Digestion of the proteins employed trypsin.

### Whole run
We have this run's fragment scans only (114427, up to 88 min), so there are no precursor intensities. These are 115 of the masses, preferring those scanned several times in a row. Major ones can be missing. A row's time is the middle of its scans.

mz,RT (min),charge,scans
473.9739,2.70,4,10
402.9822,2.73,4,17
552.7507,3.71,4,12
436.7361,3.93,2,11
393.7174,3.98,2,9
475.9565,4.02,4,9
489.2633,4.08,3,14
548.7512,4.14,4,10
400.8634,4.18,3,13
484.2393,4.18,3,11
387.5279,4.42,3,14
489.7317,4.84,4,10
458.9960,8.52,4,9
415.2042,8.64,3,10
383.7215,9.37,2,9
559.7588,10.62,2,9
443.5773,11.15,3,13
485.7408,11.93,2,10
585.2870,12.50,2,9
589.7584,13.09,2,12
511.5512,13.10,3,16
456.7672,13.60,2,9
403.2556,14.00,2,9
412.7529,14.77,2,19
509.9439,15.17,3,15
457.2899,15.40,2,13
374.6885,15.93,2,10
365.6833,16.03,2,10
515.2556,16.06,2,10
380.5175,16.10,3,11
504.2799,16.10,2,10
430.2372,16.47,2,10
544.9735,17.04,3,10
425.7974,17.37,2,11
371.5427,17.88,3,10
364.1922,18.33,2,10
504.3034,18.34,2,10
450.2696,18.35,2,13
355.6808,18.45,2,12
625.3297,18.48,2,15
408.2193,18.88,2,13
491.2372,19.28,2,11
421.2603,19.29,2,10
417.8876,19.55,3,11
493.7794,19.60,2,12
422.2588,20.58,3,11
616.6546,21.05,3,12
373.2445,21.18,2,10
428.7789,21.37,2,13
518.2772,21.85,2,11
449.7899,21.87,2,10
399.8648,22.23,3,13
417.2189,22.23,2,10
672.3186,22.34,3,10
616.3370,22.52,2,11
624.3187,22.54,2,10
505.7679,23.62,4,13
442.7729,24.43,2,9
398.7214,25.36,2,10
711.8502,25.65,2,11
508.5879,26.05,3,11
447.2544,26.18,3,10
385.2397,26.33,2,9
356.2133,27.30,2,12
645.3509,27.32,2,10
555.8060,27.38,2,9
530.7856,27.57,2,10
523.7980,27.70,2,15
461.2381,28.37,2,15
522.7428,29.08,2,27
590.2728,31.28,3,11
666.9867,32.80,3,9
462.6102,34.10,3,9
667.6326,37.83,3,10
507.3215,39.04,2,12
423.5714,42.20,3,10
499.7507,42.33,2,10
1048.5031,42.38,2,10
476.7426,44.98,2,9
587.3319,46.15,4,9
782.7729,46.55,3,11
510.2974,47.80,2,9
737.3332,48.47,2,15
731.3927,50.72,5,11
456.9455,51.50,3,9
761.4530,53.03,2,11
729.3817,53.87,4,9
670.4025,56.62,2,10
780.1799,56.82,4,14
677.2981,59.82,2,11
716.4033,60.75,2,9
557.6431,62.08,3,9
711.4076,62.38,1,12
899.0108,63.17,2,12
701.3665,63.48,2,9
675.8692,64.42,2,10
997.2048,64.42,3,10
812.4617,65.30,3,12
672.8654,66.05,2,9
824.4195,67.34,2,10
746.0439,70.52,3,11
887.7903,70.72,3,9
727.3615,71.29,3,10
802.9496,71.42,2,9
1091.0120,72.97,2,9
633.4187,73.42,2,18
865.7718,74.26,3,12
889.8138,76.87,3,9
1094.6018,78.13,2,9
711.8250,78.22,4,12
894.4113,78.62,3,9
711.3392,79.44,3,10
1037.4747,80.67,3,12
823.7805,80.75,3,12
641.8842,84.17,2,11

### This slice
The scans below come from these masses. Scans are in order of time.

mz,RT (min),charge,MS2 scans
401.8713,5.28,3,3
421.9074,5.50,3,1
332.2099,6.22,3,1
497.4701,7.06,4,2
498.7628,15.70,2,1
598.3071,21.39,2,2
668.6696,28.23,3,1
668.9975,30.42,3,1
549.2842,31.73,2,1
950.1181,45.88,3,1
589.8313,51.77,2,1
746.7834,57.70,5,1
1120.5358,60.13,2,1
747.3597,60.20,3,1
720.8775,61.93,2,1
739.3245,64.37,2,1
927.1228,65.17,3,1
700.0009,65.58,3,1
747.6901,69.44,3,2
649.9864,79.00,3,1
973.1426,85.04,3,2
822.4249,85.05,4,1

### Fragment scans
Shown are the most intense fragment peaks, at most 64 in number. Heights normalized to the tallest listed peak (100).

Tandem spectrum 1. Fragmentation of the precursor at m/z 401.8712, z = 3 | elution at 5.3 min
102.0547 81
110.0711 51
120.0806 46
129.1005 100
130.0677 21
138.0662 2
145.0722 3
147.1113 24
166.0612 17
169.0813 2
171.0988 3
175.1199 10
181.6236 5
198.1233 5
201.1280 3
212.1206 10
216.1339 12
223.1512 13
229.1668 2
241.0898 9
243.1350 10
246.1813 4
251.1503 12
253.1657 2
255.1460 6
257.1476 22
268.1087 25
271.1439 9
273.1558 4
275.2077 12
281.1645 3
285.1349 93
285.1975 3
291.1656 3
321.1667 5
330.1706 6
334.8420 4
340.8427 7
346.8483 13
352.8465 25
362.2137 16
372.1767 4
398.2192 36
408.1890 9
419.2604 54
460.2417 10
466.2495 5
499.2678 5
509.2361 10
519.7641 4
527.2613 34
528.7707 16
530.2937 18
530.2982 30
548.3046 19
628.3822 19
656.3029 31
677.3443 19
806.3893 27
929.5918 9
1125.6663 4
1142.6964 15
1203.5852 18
Assignment: FHIEEEGSKK - 0.99
Fragment matches:
m/z 102.05: imm E
m/z 110.07: imm H
m/z 120.08: imm F
m/z 147.11: y1
m/z 181.62: y3^2
m/z 198.12: internal SK-H2O
m/z 201.13: y4-H2O^2
m/z 216.13: internal SK
m/z 243.14: internal IE
m/z 251.15: internal HI
m/z 255.15: internal GSK-H2O
m/z 273.16: internal GSK
m/z 275.21: y2
m/z 285.13: b2
m/z 330.17: y6-H2O^2
m/z 352.85: y9^3
m/z 372.18: internal IEE
m/z 398.22: b3
m/z 419.26: y4
m/z 460.24: y8^2
m/z 499.27: a4
m/z 509.24: internal HIEE
m/z 519.76: y9-H2O^2
m/z 527.26: b4
m/z 528.77: y9^2
m/z 530.29: y5-H2O
m/z 548.30: y5
m/z 656.30: b5
m/z 677.34: y6
m/z 806.39: y7

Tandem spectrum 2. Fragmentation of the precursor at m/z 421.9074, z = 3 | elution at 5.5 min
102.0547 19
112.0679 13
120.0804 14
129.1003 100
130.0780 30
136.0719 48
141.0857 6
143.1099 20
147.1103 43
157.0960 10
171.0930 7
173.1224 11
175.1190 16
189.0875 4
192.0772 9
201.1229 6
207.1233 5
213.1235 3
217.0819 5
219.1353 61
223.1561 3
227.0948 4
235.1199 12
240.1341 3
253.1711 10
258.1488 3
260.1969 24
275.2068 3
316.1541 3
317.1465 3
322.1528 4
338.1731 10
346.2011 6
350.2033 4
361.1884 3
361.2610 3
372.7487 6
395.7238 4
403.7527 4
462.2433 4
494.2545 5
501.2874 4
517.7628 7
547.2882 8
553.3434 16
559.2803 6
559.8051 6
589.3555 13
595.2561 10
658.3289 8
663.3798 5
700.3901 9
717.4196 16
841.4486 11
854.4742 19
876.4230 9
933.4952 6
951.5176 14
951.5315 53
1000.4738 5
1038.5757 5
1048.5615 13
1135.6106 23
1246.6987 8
Assignment: KPSPHQISELK - 0.99
Fragment matches:
m/z 102.05: imm E
m/z 147.11: y1
m/z 157.10: b3^2
m/z 260.20: y2
m/z 322.15: internal SPH
m/z 350.20: y6-H2O^2
m/z 494.25: b9-NH3^2
m/z 547.29: b5
m/z 559.81: y10-NH3^2
m/z 589.36: y5
m/z 658.33: b6-NH3
m/z 700.39: y6-NH3
m/z 717.42: y6
m/z 854.47: y7
m/z 951.53: y8
m/z 1038.58: y9
m/z 1135.61: y10

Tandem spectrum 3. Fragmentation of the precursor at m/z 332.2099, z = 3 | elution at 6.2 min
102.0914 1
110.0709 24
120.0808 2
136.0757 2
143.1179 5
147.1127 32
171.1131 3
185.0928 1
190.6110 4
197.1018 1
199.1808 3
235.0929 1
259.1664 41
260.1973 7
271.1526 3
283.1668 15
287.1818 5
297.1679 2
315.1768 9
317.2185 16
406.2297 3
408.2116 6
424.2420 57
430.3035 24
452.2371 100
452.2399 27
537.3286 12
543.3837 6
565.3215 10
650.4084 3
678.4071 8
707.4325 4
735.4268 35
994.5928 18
Assignment: RGTHILGIK - 0.99
Fragment matches:
m/z 110.07: imm H
m/z 143.12: internal LG-CO
m/z 147.11: y1
m/z 171.11: internal LG
m/z 197.10: b2-NH3
m/z 260.20: y2
m/z 283.17: b5^2
m/z 287.18: a3
m/z 297.17: b3-H2O
m/z 315.18: b3
m/z 317.22: y3
m/z 424.24: a4
m/z 430.30: y4
m/z 452.24: b4
m/z 537.33: a5
m/z 543.38: y5
m/z 565.32: b5
m/z 650.41: a6
m/z 678.41: b6
m/z 707.43: a7
m/z 735.43: b7

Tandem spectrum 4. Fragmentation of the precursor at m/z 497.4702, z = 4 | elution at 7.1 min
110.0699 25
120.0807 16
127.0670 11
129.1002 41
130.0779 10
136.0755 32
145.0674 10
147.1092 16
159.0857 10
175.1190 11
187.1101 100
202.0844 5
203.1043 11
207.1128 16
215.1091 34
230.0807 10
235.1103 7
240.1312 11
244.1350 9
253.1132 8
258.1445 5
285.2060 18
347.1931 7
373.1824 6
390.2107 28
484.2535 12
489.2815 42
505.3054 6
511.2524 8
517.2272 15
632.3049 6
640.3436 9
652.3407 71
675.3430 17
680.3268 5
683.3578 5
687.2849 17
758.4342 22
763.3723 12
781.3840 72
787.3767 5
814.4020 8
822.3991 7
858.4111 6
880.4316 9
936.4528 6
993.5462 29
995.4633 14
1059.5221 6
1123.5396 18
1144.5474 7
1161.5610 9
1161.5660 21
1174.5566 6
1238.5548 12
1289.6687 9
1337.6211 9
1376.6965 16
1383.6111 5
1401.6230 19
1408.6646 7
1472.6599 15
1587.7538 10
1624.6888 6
Assignment: DGLNDAYDHQAM[Oxidation]GVHAEK - 0.99
Fragment matches:
m/z 110.07: imm H
m/z 136.08: imm Y
m/z 258.14: a3
m/z 347.19: y3
m/z 484.25: y4
m/z 640.34: y6
m/z 787.38: y7
m/z 858.41: y8
m/z 1123.54: y10
m/z 1174.56: y11-CH4SO
m/z 1238.55: y11
m/z 1337.62: y12-CH4SO
m/z 1383.61: y12-H2O
m/z 1401.62: y12
m/z 1408.66: y13-CH4SO
m/z 1472.66: y13
Likely interfering peptide: DVEYVTNR (2+), giving y1 175.12, y3 390.21, y4 489.28, y5 652.34, y6 781.38

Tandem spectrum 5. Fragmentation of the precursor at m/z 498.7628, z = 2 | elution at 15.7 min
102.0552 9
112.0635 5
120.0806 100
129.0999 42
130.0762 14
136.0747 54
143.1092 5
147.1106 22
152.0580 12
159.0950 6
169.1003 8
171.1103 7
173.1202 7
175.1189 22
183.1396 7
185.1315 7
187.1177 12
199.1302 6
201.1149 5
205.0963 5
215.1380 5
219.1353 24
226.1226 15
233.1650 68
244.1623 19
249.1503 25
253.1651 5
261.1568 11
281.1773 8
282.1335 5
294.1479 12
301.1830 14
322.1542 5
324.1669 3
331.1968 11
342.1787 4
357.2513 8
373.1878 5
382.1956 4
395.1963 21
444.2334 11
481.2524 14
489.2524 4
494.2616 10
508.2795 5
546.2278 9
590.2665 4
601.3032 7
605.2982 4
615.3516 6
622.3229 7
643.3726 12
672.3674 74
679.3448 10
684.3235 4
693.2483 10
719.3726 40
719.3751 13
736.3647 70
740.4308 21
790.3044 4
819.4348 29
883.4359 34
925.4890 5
Assignment: LFGGNITM[Oxidation]K - 0.99
Fragment matches:
m/z 120.08: imm F
m/z 147.11: y1
m/z 233.17: a2
m/z 261.16: b2
m/z 294.15: y2
m/z 331.20: y3-CH4SO
m/z 342.18: internal GGNI
m/z 395.20: y3
m/z 508.28: y4
m/z 605.30: y5-NH3
m/z 622.32: y5
m/z 672.37: y7-CH4SO
m/z 679.34: y6
m/z 736.36: y7
m/z 819.43: y8-CH4SO
m/z 883.44: y8
Likely interfering peptide: SGHYTPIPAGASPLK (3+), giving y3 357.25, b5 546.23, y7 643.37, y8 740.43

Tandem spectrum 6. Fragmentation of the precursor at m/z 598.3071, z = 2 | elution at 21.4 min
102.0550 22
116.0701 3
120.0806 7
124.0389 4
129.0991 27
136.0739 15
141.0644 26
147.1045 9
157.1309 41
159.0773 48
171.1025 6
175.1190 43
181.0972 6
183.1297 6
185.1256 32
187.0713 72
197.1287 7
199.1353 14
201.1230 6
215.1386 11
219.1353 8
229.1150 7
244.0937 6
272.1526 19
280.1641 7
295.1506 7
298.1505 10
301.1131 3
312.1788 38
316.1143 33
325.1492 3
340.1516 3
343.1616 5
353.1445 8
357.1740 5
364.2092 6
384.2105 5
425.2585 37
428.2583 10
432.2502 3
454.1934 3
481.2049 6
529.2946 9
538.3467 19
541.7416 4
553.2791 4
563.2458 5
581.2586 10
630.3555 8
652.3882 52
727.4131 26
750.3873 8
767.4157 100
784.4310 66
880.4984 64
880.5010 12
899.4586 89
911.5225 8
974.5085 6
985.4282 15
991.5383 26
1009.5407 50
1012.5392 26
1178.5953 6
Assignment: GEELDNLIHR - 0.99
Fragment matches:
m/z 102.06: imm E
m/z 159.08: a2
m/z 175.12: y1
m/z 187.07: b2
m/z 295.15: y2-NH3
m/z 312.18: y2
m/z 316.11: b3
m/z 343.16: internal LDN
m/z 384.21: y6^2
m/z 425.26: y3
m/z 538.35: y4
m/z 652.39: y5
m/z 750.39: y6-NH3
m/z 767.42: y6
m/z 880.50: y7
m/z 991.54: y8-H2O
m/z 1009.54: y8
Likely interfering peptide: ALIDGPTTGVPR (2+), giving y4 428.26, y6 630.36, y7 727.41, y8 784.43, y9 899.46, y10 1012.54

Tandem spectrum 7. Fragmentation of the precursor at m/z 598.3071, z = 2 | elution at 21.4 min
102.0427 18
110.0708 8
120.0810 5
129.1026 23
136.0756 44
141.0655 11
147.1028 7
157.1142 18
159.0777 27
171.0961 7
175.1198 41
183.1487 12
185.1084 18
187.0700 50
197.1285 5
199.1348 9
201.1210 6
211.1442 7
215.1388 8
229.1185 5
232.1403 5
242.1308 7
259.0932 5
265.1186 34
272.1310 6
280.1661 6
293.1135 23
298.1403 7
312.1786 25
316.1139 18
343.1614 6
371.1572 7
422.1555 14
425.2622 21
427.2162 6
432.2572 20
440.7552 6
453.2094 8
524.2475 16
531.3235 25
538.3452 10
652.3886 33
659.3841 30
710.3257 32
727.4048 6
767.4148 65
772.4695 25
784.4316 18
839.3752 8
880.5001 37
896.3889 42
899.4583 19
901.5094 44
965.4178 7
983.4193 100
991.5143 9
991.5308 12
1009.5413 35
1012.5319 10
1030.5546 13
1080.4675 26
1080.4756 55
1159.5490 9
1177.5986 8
Same precursor as scan 6 and at about the same time. Shared peaks include that scan's y1, y2, y3, y4, y5, y6, y7 and y8.
Assignment: GEELDNLIHR - 0.99
Fragment matches:
m/z 110.07: imm H
m/z 159.08: a2
m/z 175.12: y1
m/z 187.07: b2
m/z 312.18: y2
m/z 316.11: b3
m/z 343.16: internal LDN
m/z 425.26: y3
m/z 440.76: y7^2
m/z 538.35: y4
m/z 652.39: y5
m/z 767.41: y6
m/z 880.50: y7
m/z 991.53: y8-H2O
m/z 1009.54: y8
Likely interfering peptide: YEELQVTVGR (2+), giving y2 232.14, b2 293.11, b3 422.16, y4 432.26, y5 531.32, y6 659.38, y7 772.47, y8 901.51, y9 1030.55

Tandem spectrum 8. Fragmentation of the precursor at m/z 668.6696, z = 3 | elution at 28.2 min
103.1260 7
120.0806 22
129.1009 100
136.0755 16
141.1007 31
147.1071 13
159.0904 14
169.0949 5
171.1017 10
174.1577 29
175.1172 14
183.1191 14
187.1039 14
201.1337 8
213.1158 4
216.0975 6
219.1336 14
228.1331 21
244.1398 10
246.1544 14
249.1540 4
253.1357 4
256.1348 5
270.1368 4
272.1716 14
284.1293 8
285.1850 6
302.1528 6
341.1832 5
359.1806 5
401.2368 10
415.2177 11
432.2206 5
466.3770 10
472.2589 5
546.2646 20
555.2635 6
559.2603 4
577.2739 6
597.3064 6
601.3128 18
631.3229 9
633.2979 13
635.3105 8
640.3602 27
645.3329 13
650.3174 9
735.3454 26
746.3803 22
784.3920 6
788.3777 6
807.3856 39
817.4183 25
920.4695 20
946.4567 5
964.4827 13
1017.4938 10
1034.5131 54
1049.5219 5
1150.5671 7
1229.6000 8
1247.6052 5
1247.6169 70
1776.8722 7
Assignment: LNADSQKPWFATVNGEAR - 0.99
Fragment matches:
m/z 120.08: imm F
m/z 159.09: imm W
m/z 175.12: y1
m/z 228.13: b2
m/z 246.15: y2
m/z 432.22: y4
m/z 546.26: y5
m/z 645.33: y6
m/z 746.38: y7
m/z 817.42: y8
m/z 964.48: y9
m/z 1150.57: y10
m/z 1229.60: y11-H2O
m/z 1247.62: y11
m/z 1776.87: y16

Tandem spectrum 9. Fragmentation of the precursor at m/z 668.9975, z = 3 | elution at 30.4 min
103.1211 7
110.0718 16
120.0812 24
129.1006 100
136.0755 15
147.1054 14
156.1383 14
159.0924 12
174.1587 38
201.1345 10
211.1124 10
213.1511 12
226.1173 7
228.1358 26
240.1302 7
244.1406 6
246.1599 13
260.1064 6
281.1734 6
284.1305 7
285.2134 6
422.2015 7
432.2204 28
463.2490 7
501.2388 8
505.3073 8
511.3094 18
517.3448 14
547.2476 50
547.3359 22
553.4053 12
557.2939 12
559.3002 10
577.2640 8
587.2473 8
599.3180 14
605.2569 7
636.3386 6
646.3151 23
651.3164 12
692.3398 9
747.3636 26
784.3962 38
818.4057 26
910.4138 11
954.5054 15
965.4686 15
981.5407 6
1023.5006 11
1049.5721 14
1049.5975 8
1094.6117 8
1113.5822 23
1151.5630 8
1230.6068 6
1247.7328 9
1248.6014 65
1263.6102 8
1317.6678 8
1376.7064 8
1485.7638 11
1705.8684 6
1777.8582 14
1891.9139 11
Against scan 8, the neutral mass is about 0.98 Da heavier. The peaks in common include scan 8's b2, y2 and y4. Moved by the same mass: that scan's y5 to 547.25, y6 to 646.32, y7 to 747.36, y8 to 818.41, y9 to 965.47.
Assignment: LNADSQKPWFATVN[Deamidated]GEAR - 0.99
Fragment matches:
m/z 120.08: imm F
m/z 159.09: imm W
m/z 211.11: b2-NH3
m/z 228.14: b2
m/z 246.16: y2
m/z 432.22: y4
m/z 501.24: b5
m/z 547.25: y5
m/z 646.32: y6
m/z 747.36: y7
m/z 818.41: y8
m/z 965.47: y9
m/z 1023.50: b9-NH3
m/z 1151.56: y10
m/z 1230.61: y11-H2O
m/z 1248.60: y11
m/z 1376.71: y12
m/z 1777.86: y16
m/z 1891.91: y17

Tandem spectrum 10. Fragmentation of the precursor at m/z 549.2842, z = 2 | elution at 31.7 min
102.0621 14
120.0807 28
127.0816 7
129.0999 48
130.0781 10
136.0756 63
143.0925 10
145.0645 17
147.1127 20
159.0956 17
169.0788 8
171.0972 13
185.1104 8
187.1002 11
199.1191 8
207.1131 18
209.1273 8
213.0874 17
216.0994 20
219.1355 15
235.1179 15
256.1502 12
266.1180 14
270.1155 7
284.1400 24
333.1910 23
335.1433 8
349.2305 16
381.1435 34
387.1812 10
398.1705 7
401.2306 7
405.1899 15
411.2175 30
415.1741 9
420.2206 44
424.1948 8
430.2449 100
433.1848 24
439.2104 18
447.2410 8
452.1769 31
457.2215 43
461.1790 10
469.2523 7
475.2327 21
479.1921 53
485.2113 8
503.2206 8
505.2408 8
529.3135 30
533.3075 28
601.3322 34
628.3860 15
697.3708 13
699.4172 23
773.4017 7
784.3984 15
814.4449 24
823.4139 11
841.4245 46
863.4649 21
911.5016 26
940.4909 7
Assignment: EGPDAVVPWK - 0.99
Fragment matches:
m/z 147.11: y1
m/z 333.19: y2
m/z 381.14: b4-H2O
m/z 430.24: y3
m/z 452.18: b5-H2O
m/z 529.31: y4
m/z 628.39: y5
m/z 699.42: y6
m/z 814.44: y7
m/z 911.50: y8

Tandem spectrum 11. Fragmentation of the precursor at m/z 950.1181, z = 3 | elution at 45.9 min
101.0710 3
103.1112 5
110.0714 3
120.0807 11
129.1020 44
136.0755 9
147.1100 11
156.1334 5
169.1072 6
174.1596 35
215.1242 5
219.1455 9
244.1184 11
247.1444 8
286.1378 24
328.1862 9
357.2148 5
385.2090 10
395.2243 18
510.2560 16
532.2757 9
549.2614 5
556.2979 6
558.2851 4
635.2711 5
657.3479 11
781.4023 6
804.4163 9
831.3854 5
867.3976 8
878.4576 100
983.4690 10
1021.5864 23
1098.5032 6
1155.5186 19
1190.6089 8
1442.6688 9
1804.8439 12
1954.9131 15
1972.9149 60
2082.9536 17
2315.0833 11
Assignment: GDIVFVDQPAGTGFSTVGDSDYDKDLK via the M+2 peak - 0.90
Fragment matches:
m/z 101.07: imm Q
m/z 120.08: imm F
m/z 129.10: y1-H2O
m/z 136.08: imm Y
m/z 147.11: y1
m/z 247.14: internal VF
m/z 286.14: b3
m/z 328.19: internal DIV
m/z 357.21: y3-H2O
m/z 385.21: b4
m/z 532.28: b5
m/z 781.40: y6
m/z 983.47: y8
m/z 1098.50: y9
m/z 1155.52: y10
m/z 1442.67: y13
m/z 1804.84: y17
m/z 1954.91: y19-H2O
m/z 1972.91: y19
m/z 2082.95: y20-H2O
m/z 2315.08: y22

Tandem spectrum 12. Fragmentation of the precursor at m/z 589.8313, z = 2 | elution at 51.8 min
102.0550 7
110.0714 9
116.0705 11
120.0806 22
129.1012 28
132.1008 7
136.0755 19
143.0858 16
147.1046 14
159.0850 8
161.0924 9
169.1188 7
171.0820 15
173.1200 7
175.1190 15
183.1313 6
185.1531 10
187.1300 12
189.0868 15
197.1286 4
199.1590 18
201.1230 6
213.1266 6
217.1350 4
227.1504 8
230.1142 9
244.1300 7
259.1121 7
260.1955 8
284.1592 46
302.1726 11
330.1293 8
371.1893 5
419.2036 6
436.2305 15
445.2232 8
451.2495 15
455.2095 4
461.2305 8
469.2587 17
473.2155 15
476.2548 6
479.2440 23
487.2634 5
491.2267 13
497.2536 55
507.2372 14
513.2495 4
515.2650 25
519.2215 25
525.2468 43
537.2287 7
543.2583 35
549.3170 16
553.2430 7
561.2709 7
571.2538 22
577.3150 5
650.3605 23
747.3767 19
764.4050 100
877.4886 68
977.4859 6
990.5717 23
Assignment: STLINTLFNR - 0.99
Fragment matches:
m/z 120.08: imm F
m/z 161.09: a2
m/z 175.12: y1
m/z 189.09: b2
m/z 284.16: b3-H2O
m/z 302.17: b3
m/z 419.20: y3-NH3
m/z 436.23: y3
m/z 549.32: y4
m/z 650.36: y5
m/z 747.38: y6-NH3
m/z 764.41: y6
m/z 877.49: y7
m/z 990.57: y8

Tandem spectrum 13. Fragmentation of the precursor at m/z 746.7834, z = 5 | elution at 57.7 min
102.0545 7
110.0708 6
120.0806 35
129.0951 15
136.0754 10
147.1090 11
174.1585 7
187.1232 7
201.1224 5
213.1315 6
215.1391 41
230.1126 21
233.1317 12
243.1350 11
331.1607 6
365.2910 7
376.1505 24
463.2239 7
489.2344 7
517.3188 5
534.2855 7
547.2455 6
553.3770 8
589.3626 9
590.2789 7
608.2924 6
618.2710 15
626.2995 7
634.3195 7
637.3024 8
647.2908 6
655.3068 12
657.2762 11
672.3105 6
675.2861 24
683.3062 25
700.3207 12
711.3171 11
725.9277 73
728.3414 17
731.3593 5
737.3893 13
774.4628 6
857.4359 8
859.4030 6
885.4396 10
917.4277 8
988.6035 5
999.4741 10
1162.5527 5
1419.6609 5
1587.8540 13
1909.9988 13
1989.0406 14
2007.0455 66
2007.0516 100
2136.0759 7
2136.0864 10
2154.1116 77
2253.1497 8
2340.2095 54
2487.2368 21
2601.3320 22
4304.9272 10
Assignment: EIPYDLEGPINFSVFPGHQGGPHNHTISALATALK via the M+2 peak - 0.85; EIPYDLEGPIN[Deamidated]FSVFPGHQGGPHNHTISALATALK via the M+1 peak - 0.05
A deamidated peptide is hard to tell from a heavier isotope of the unmodified one.
Fragment matches, assuming the first:
m/z 102.05: a1
m/z 110.07: imm H
m/z 120.08: imm F
m/z 136.08: imm Y
m/z 201.12: internal IS
m/z 215.14: a2
m/z 243.14: b2
m/z 376.15: internal PYD
m/z 489.23: internal IPYD
m/z 590.28: a5
m/z 618.27: b5
m/z 731.36: b6
m/z 774.46: y8
m/z 917.43: b8
m/z 988.60: y10
m/z 1587.85: y16
m/z 1910.00: y19
m/z 1989.04: y20-H2O
m/z 2007.05: y20
m/z 2136.09: y21-H2O
m/z 2154.11: y21
m/z 2340.21: y23
m/z 2601.33: y25

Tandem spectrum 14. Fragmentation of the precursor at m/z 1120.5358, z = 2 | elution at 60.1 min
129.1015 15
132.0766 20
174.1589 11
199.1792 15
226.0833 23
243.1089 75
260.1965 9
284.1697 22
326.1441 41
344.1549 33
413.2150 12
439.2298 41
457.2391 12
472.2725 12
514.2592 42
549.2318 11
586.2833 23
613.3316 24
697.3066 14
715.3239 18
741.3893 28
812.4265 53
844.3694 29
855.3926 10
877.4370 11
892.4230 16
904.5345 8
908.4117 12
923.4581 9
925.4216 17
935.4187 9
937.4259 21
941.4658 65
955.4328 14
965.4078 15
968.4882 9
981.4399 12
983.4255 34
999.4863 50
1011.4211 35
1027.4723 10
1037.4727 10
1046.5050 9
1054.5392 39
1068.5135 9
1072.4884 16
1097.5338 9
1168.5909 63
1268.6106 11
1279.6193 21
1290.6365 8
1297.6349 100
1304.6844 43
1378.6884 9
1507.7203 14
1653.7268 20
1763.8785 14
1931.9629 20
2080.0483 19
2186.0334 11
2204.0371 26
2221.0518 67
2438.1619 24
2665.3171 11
Assignment: NQTLEEEVENLEAQVTEHK - 0.99
Fragment matches:
m/z 129.10: y1-H2O
m/z 226.08: b2-NH3
m/z 243.11: b2
m/z 284.17: y2
m/z 326.14: b3-H2O
m/z 344.15: b3
m/z 413.22: y3
m/z 439.23: b4-H2O
m/z 457.24: b4
m/z 514.26: y4
m/z 586.28: b5
m/z 613.33: y5
m/z 697.31: b6-H2O
m/z 715.32: b6
m/z 741.39: y6
m/z 812.43: y7
m/z 844.37: b7
m/z 892.42: y15^2
m/z 923.46: y8-H2O
m/z 925.42: b8-H2O
m/z 941.47: y8
m/z 999.49: y17^2
m/z 1054.54: y9
m/z 1072.49: b9
m/z 1168.59: y10
m/z 1279.62: y11-H2O
m/z 1297.63: y11
m/z 1378.69: y12-H2O
m/z 1507.72: y13-H2O

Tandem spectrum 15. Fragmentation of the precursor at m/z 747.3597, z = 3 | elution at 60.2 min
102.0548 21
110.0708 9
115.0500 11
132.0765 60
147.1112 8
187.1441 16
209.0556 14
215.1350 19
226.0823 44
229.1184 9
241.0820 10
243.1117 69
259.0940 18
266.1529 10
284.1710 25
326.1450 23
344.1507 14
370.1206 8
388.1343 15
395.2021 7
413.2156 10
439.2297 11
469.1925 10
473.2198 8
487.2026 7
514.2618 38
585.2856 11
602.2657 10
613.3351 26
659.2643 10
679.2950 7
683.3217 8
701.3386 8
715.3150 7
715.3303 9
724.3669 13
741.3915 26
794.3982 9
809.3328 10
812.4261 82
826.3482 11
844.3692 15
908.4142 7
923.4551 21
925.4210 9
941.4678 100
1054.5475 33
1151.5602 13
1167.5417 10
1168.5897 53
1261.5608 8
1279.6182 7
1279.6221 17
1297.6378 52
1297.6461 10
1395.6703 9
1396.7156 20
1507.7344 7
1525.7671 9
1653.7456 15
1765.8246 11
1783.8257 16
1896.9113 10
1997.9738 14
The same neutral mass as scan 14, at another charge and at about the same time. Recurring here: scan 14's y4, y5, y6, y7, y8, y9, y10 and y11.
Assignment: NQTLEEEVENLEAQVTEHK - 0.99
Fragment matches:
m/z 102.05: imm E
m/z 110.07: imm H
m/z 147.11: y1
m/z 226.08: b2-NH3
m/z 229.12: internal EV
m/z 241.08: internal EE-H2O
m/z 243.11: b2
m/z 259.09: internal EE
m/z 284.17: y2
m/z 326.15: b3-H2O
m/z 344.15: b3
m/z 388.13: internal EEE
m/z 395.20: y3-H2O
m/z 413.22: y3
m/z 439.23: b4-H2O
m/z 487.20: internal EEEV
m/z 514.26: y4
m/z 613.34: y5
m/z 715.33: b6
m/z 724.37: y6-NH3
m/z 741.39: y6
m/z 812.43: y7
m/z 826.35: b7-H2O
m/z 844.37: b7
m/z 923.46: y8-H2O
m/z 925.42: b8-H2O
m/z 941.47: y8
m/z 1054.55: y9
m/z 1151.56: y10-NH3
m/z 1168.59: y10
m/z 1279.62: y11-H2O
m/z 1297.64: y11
m/z 1396.72: y12
m/z 1507.73: y13-H2O
m/z 1525.77: y13
m/z 1765.82: y15-H2O
m/z 1783.83: y15
m/z 1896.91: y16
m/z 1997.97: y17

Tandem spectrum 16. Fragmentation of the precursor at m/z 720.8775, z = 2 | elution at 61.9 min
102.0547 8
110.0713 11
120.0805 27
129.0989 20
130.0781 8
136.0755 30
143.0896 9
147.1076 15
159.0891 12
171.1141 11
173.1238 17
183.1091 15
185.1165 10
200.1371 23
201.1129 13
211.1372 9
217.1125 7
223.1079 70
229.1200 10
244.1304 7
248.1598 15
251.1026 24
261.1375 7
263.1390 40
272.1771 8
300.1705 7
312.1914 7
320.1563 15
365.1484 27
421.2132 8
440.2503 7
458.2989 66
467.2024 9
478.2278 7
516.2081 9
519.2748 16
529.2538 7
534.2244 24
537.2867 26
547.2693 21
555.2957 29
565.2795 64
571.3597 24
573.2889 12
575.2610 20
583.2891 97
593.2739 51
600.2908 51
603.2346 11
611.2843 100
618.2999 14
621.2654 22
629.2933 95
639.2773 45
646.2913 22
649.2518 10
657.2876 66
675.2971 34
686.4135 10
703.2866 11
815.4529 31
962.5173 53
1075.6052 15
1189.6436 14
Assignment: YSNLEYIPELAK via the M+1 peak - 0.30
Fragment matches:
m/z 102.05: imm E
m/z 136.08: imm Y
m/z 200.14: y2-H2O
m/z 223.11: a2
m/z 251.10: b2
m/z 365.15: b3
m/z 478.23: b4
m/z 962.52: y8
m/z 1075.61: y9
m/z 1189.64: y10

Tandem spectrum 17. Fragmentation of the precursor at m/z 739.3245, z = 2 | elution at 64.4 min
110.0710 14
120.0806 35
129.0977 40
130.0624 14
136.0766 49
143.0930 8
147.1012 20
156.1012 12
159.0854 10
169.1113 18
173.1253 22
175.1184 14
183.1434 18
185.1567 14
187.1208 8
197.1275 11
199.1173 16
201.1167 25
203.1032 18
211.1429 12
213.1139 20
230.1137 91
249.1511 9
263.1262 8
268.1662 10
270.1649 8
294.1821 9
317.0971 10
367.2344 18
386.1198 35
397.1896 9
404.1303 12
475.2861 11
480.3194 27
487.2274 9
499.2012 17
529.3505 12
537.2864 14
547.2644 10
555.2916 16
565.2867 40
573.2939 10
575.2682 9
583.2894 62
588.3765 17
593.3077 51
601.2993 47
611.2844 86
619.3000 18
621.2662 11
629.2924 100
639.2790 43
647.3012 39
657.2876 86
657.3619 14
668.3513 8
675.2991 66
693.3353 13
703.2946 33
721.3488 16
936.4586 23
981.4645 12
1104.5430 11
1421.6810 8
Assignment: none found

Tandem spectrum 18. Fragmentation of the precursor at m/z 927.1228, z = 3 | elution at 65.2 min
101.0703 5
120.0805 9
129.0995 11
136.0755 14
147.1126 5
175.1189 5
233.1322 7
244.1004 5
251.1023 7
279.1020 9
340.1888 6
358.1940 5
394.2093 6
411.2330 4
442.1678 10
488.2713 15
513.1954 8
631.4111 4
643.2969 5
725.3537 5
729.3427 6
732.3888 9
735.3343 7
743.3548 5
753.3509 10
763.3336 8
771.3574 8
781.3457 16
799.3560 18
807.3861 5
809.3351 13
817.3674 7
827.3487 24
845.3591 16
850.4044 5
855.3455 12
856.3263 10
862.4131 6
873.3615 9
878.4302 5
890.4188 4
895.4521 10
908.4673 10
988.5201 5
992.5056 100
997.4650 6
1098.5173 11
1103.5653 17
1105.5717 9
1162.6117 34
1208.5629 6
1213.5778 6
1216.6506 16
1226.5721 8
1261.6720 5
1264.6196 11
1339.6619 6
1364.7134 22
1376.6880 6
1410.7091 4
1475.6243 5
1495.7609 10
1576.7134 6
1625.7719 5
Assignment: DSTPLETNSSIQQDVGLPYEDLLSR via the M+2 peak - 0.85
Fragment matches:
m/z 101.07: imm Q
m/z 136.08: imm Y
m/z 175.12: y1
m/z 340.19: internal PLE
m/z 643.30: b6
m/z 732.39: y6
m/z 878.43: y7-NH3
m/z 895.45: y7
m/z 908.47: y16-NH3^2
m/z 992.51: y8
m/z 1162.61: y10
m/z 1261.67: y11

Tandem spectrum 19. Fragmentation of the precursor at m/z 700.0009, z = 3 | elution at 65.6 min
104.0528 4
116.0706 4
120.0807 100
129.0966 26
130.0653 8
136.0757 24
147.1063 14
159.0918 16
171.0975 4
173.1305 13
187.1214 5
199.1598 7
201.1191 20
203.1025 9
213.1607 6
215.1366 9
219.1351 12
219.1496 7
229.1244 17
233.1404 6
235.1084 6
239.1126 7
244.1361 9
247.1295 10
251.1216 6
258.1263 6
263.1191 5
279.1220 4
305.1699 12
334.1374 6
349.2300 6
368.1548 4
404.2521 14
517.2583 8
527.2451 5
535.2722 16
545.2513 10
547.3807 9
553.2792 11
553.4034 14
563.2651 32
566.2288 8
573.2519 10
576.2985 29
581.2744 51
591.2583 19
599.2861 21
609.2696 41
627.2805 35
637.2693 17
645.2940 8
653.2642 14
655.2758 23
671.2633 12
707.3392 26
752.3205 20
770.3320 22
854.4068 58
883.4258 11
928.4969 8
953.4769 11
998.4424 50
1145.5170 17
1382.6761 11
Assignment: THEDTSVLDFVFMGDVGTK - 0.99
Fragment matches:
m/z 104.05: imm M
m/z 116.07: y2-NH3^2
m/z 120.08: imm F
m/z 213.16: internal VL
m/z 239.11: b2
m/z 368.15: b3
m/z 404.25: y4
m/z 576.30: y6
m/z 599.29: y11-H2O^2
m/z 671.26: b6
m/z 707.34: y7
m/z 752.32: b7-H2O
m/z 770.33: b7
m/z 854.41: y8
m/z 953.48: y9
m/z 998.44: b9
m/z 1145.52: b10

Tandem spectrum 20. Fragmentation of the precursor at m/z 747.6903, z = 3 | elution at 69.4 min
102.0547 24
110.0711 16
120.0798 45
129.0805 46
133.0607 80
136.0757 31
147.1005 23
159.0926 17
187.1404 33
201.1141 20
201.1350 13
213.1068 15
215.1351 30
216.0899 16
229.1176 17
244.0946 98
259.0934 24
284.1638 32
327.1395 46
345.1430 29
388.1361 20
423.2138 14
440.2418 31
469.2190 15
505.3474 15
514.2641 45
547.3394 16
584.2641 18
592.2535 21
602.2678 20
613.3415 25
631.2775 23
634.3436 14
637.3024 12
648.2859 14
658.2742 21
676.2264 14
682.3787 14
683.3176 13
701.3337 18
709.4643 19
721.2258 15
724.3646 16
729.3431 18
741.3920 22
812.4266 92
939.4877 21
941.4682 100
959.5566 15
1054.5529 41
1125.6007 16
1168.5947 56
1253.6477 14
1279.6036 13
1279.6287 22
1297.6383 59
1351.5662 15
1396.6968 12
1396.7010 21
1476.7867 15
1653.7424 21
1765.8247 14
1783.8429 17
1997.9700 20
Against scan 15, this peptide measures about 0.99 Da heavier. The peaks in common include that scan's y7, y8, y9, y10, y11, y12, y15 and y17. Shifted by that mass: scan 15's b3 to 345.14.
Assignment: N[Deamidated]QTLEEEVENLEAQVTEHK - 0.60; NQ[Deamidated]TLEEEVENLEAQVTEHK - 0.40
Too few site-determining ions to place the modification firmly.
Fragment matches, assuming the first:
m/z 102.05: imm E
m/z 110.07: imm H
m/z 229.12: internal EV
m/z 244.09: b2
m/z 259.09: internal EE
m/z 345.14: b3
m/z 388.14: internal EEE
m/z 514.26: y4
m/z 613.34: y5
m/z 724.36: y6-NH3
m/z 741.39: y6
m/z 812.43: y7
m/z 941.47: y8
m/z 1054.55: y9
m/z 1168.59: y10
m/z 1279.63: y11-H2O
m/z 1297.64: y11
m/z 1396.70: y12
m/z 1765.82: y15-H2O
m/z 1783.84: y15
m/z 1997.97: y17

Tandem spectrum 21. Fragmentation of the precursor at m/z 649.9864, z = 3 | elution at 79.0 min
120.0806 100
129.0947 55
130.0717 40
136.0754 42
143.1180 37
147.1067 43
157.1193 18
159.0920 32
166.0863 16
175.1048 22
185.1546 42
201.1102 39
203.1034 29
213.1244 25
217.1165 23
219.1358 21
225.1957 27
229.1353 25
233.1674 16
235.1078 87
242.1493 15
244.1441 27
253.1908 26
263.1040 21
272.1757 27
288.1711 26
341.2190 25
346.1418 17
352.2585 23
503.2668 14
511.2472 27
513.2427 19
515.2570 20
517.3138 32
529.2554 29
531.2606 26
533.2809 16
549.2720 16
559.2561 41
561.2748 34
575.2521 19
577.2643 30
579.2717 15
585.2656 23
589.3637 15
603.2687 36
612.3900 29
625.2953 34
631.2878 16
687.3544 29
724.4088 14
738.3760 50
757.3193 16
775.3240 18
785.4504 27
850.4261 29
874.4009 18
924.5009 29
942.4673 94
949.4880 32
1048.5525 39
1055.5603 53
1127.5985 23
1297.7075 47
Assignment: DFTAEQTVLGFINNYSK via the M+1 peak - 0.90
Fragment matches:
m/z 120.08: imm F
m/z 136.08: imm Y
m/z 217.12: y2-NH3
m/z 235.11: a2
m/z 263.10: b2
m/z 346.14: b3-H2O
m/z 511.25: y4
m/z 625.30: y5
m/z 738.38: y6
m/z 775.32: b7-H2O
m/z 874.40: b8-H2O
m/z 942.47: y8
m/z 1055.56: y9

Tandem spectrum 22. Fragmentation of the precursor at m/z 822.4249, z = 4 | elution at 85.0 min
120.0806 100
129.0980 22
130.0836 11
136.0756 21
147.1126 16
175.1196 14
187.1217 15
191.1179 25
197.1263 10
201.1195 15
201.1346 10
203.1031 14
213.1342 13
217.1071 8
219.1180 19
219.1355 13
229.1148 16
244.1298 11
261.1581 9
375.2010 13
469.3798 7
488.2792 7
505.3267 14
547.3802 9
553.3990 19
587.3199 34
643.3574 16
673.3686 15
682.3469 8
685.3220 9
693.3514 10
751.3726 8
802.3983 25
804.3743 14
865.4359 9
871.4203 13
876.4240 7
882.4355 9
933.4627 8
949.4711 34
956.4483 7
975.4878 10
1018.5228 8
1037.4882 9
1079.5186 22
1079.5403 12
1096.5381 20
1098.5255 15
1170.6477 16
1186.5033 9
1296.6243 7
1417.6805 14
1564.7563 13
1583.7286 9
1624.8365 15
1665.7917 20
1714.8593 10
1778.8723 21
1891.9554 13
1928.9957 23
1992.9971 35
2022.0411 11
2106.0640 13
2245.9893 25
Assignment: DVMQNHLLQVLTLLTM[Oxidation]ERPVSFDPESVR via the M+3 peak - 0.50; DVMQNHLLQVLTLLTMERP[Oxidation]VSFDPESVR via the M+3 peak - 0.15
Too few site-determining ions to place the modification firmly.
Fragment matches, assuming the first:
m/z 120.08: imm F
m/z 175.12: y1
m/z 587.32: y5
m/z 685.32: y6-NH3
m/z 933.46: b8-H2O
m/z 1079.54: b9
m/z 1417.68: y12
m/z 1564.76: y13
m/z 1665.79: y14
m/z 1778.87: y15
m/z 1891.96: y16
m/z 1929.00: y17-CH4SO
m/z 1993.00: y17
m/z 2106.06: y18

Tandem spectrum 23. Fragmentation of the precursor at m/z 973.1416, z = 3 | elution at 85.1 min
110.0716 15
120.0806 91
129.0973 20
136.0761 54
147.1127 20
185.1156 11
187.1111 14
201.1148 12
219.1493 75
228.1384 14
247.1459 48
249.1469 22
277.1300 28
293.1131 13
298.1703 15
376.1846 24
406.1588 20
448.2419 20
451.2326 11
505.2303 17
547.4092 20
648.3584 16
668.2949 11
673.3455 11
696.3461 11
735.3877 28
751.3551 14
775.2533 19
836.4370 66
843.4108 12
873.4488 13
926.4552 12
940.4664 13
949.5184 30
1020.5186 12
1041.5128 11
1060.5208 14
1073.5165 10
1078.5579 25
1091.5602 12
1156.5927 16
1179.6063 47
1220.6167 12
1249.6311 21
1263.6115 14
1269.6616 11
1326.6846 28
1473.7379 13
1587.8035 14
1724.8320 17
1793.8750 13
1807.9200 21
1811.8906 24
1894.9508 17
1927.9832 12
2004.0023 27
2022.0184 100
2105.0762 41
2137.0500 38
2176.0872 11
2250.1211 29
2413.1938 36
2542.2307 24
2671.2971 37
Assignment: VFEEYLDPISHNFFTEITSSISDVK - 0.99
Fragment matches:
m/z 110.07: imm H
m/z 120.08: imm F
m/z 136.08: imm Y
m/z 147.11: y1
m/z 219.15: a2
m/z 247.15: b2
m/z 293.11: internal EY
m/z 376.18: b3
m/z 406.16: internal FEE
m/z 448.24: y4
m/z 505.23: b4
m/z 648.36: y6
m/z 668.29: b5
m/z 696.35: internal PISHNF
m/z 735.39: y7
m/z 836.44: y8
m/z 949.52: y9
m/z 1041.51: b17^2
m/z 1060.52: y19-NH3^2
m/z 1078.56: y10
m/z 1179.61: y11
m/z 1326.68: y12
m/z 1473.74: y13
m/z 1587.80: y14
m/z 1724.83: y15
m/z 1793.88: y16-H2O
m/z 1811.89: y16
m/z 2004.00: y18-H2O
m/z 2022.02: y18
m/z 2137.05: y19
m/z 2250.12: y20
m/z 2413.19: y21
m/z 2542.23: y22
m/z 2671.30: y23

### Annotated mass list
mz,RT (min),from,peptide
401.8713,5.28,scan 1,FHIEEEGSKK
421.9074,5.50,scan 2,KPSPHQISELK
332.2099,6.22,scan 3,RGTHILGIK
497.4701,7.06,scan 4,DGLNDAYDHQAM[Oxidation]GVHAEK
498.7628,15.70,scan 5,LFGGNITM[Oxidation]K
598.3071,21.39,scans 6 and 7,GEELDNLIHR
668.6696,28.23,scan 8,LNADSQKPWFATVNGEAR
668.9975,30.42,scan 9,LNADSQKPWFATVN[Deamidated]GEAR
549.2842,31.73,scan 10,EGPDAVVPWK
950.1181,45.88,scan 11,GDIVFVDQPAGTGFSTVGDSDYDKDLK via the M+2 peak
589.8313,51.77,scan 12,STLINTLFNR
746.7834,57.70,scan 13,EIPYDLEGPINFSVFPGHQGGPHNHTISALATALK via the M+2 peak
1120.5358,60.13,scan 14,NQTLEEEVENLEAQVTEHK
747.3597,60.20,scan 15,NQTLEEEVENLEAQVTEHK
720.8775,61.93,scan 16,YSNLEYIPELAK via the M+1 peak (only a guess)
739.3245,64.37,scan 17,unassigned
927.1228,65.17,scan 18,DSTPLETNSSIQQDVGLPYEDLLSR via the M+2 peak
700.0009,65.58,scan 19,THEDTSVLDFVFMGDVGTK
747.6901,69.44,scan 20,N[Deamidated]QTLEEEVENLEAQVTEHK (site uncertain)
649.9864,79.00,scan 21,DFTAEQTVLGFINNYSK via the M+1 peak
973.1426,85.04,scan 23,VFEEYLDPISHNFFTEITSSISDVK
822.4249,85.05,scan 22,DVMQNHLLQVLTLLTM[Oxidation]ERPVSFDPESVR via the M+3 peak (uncertain)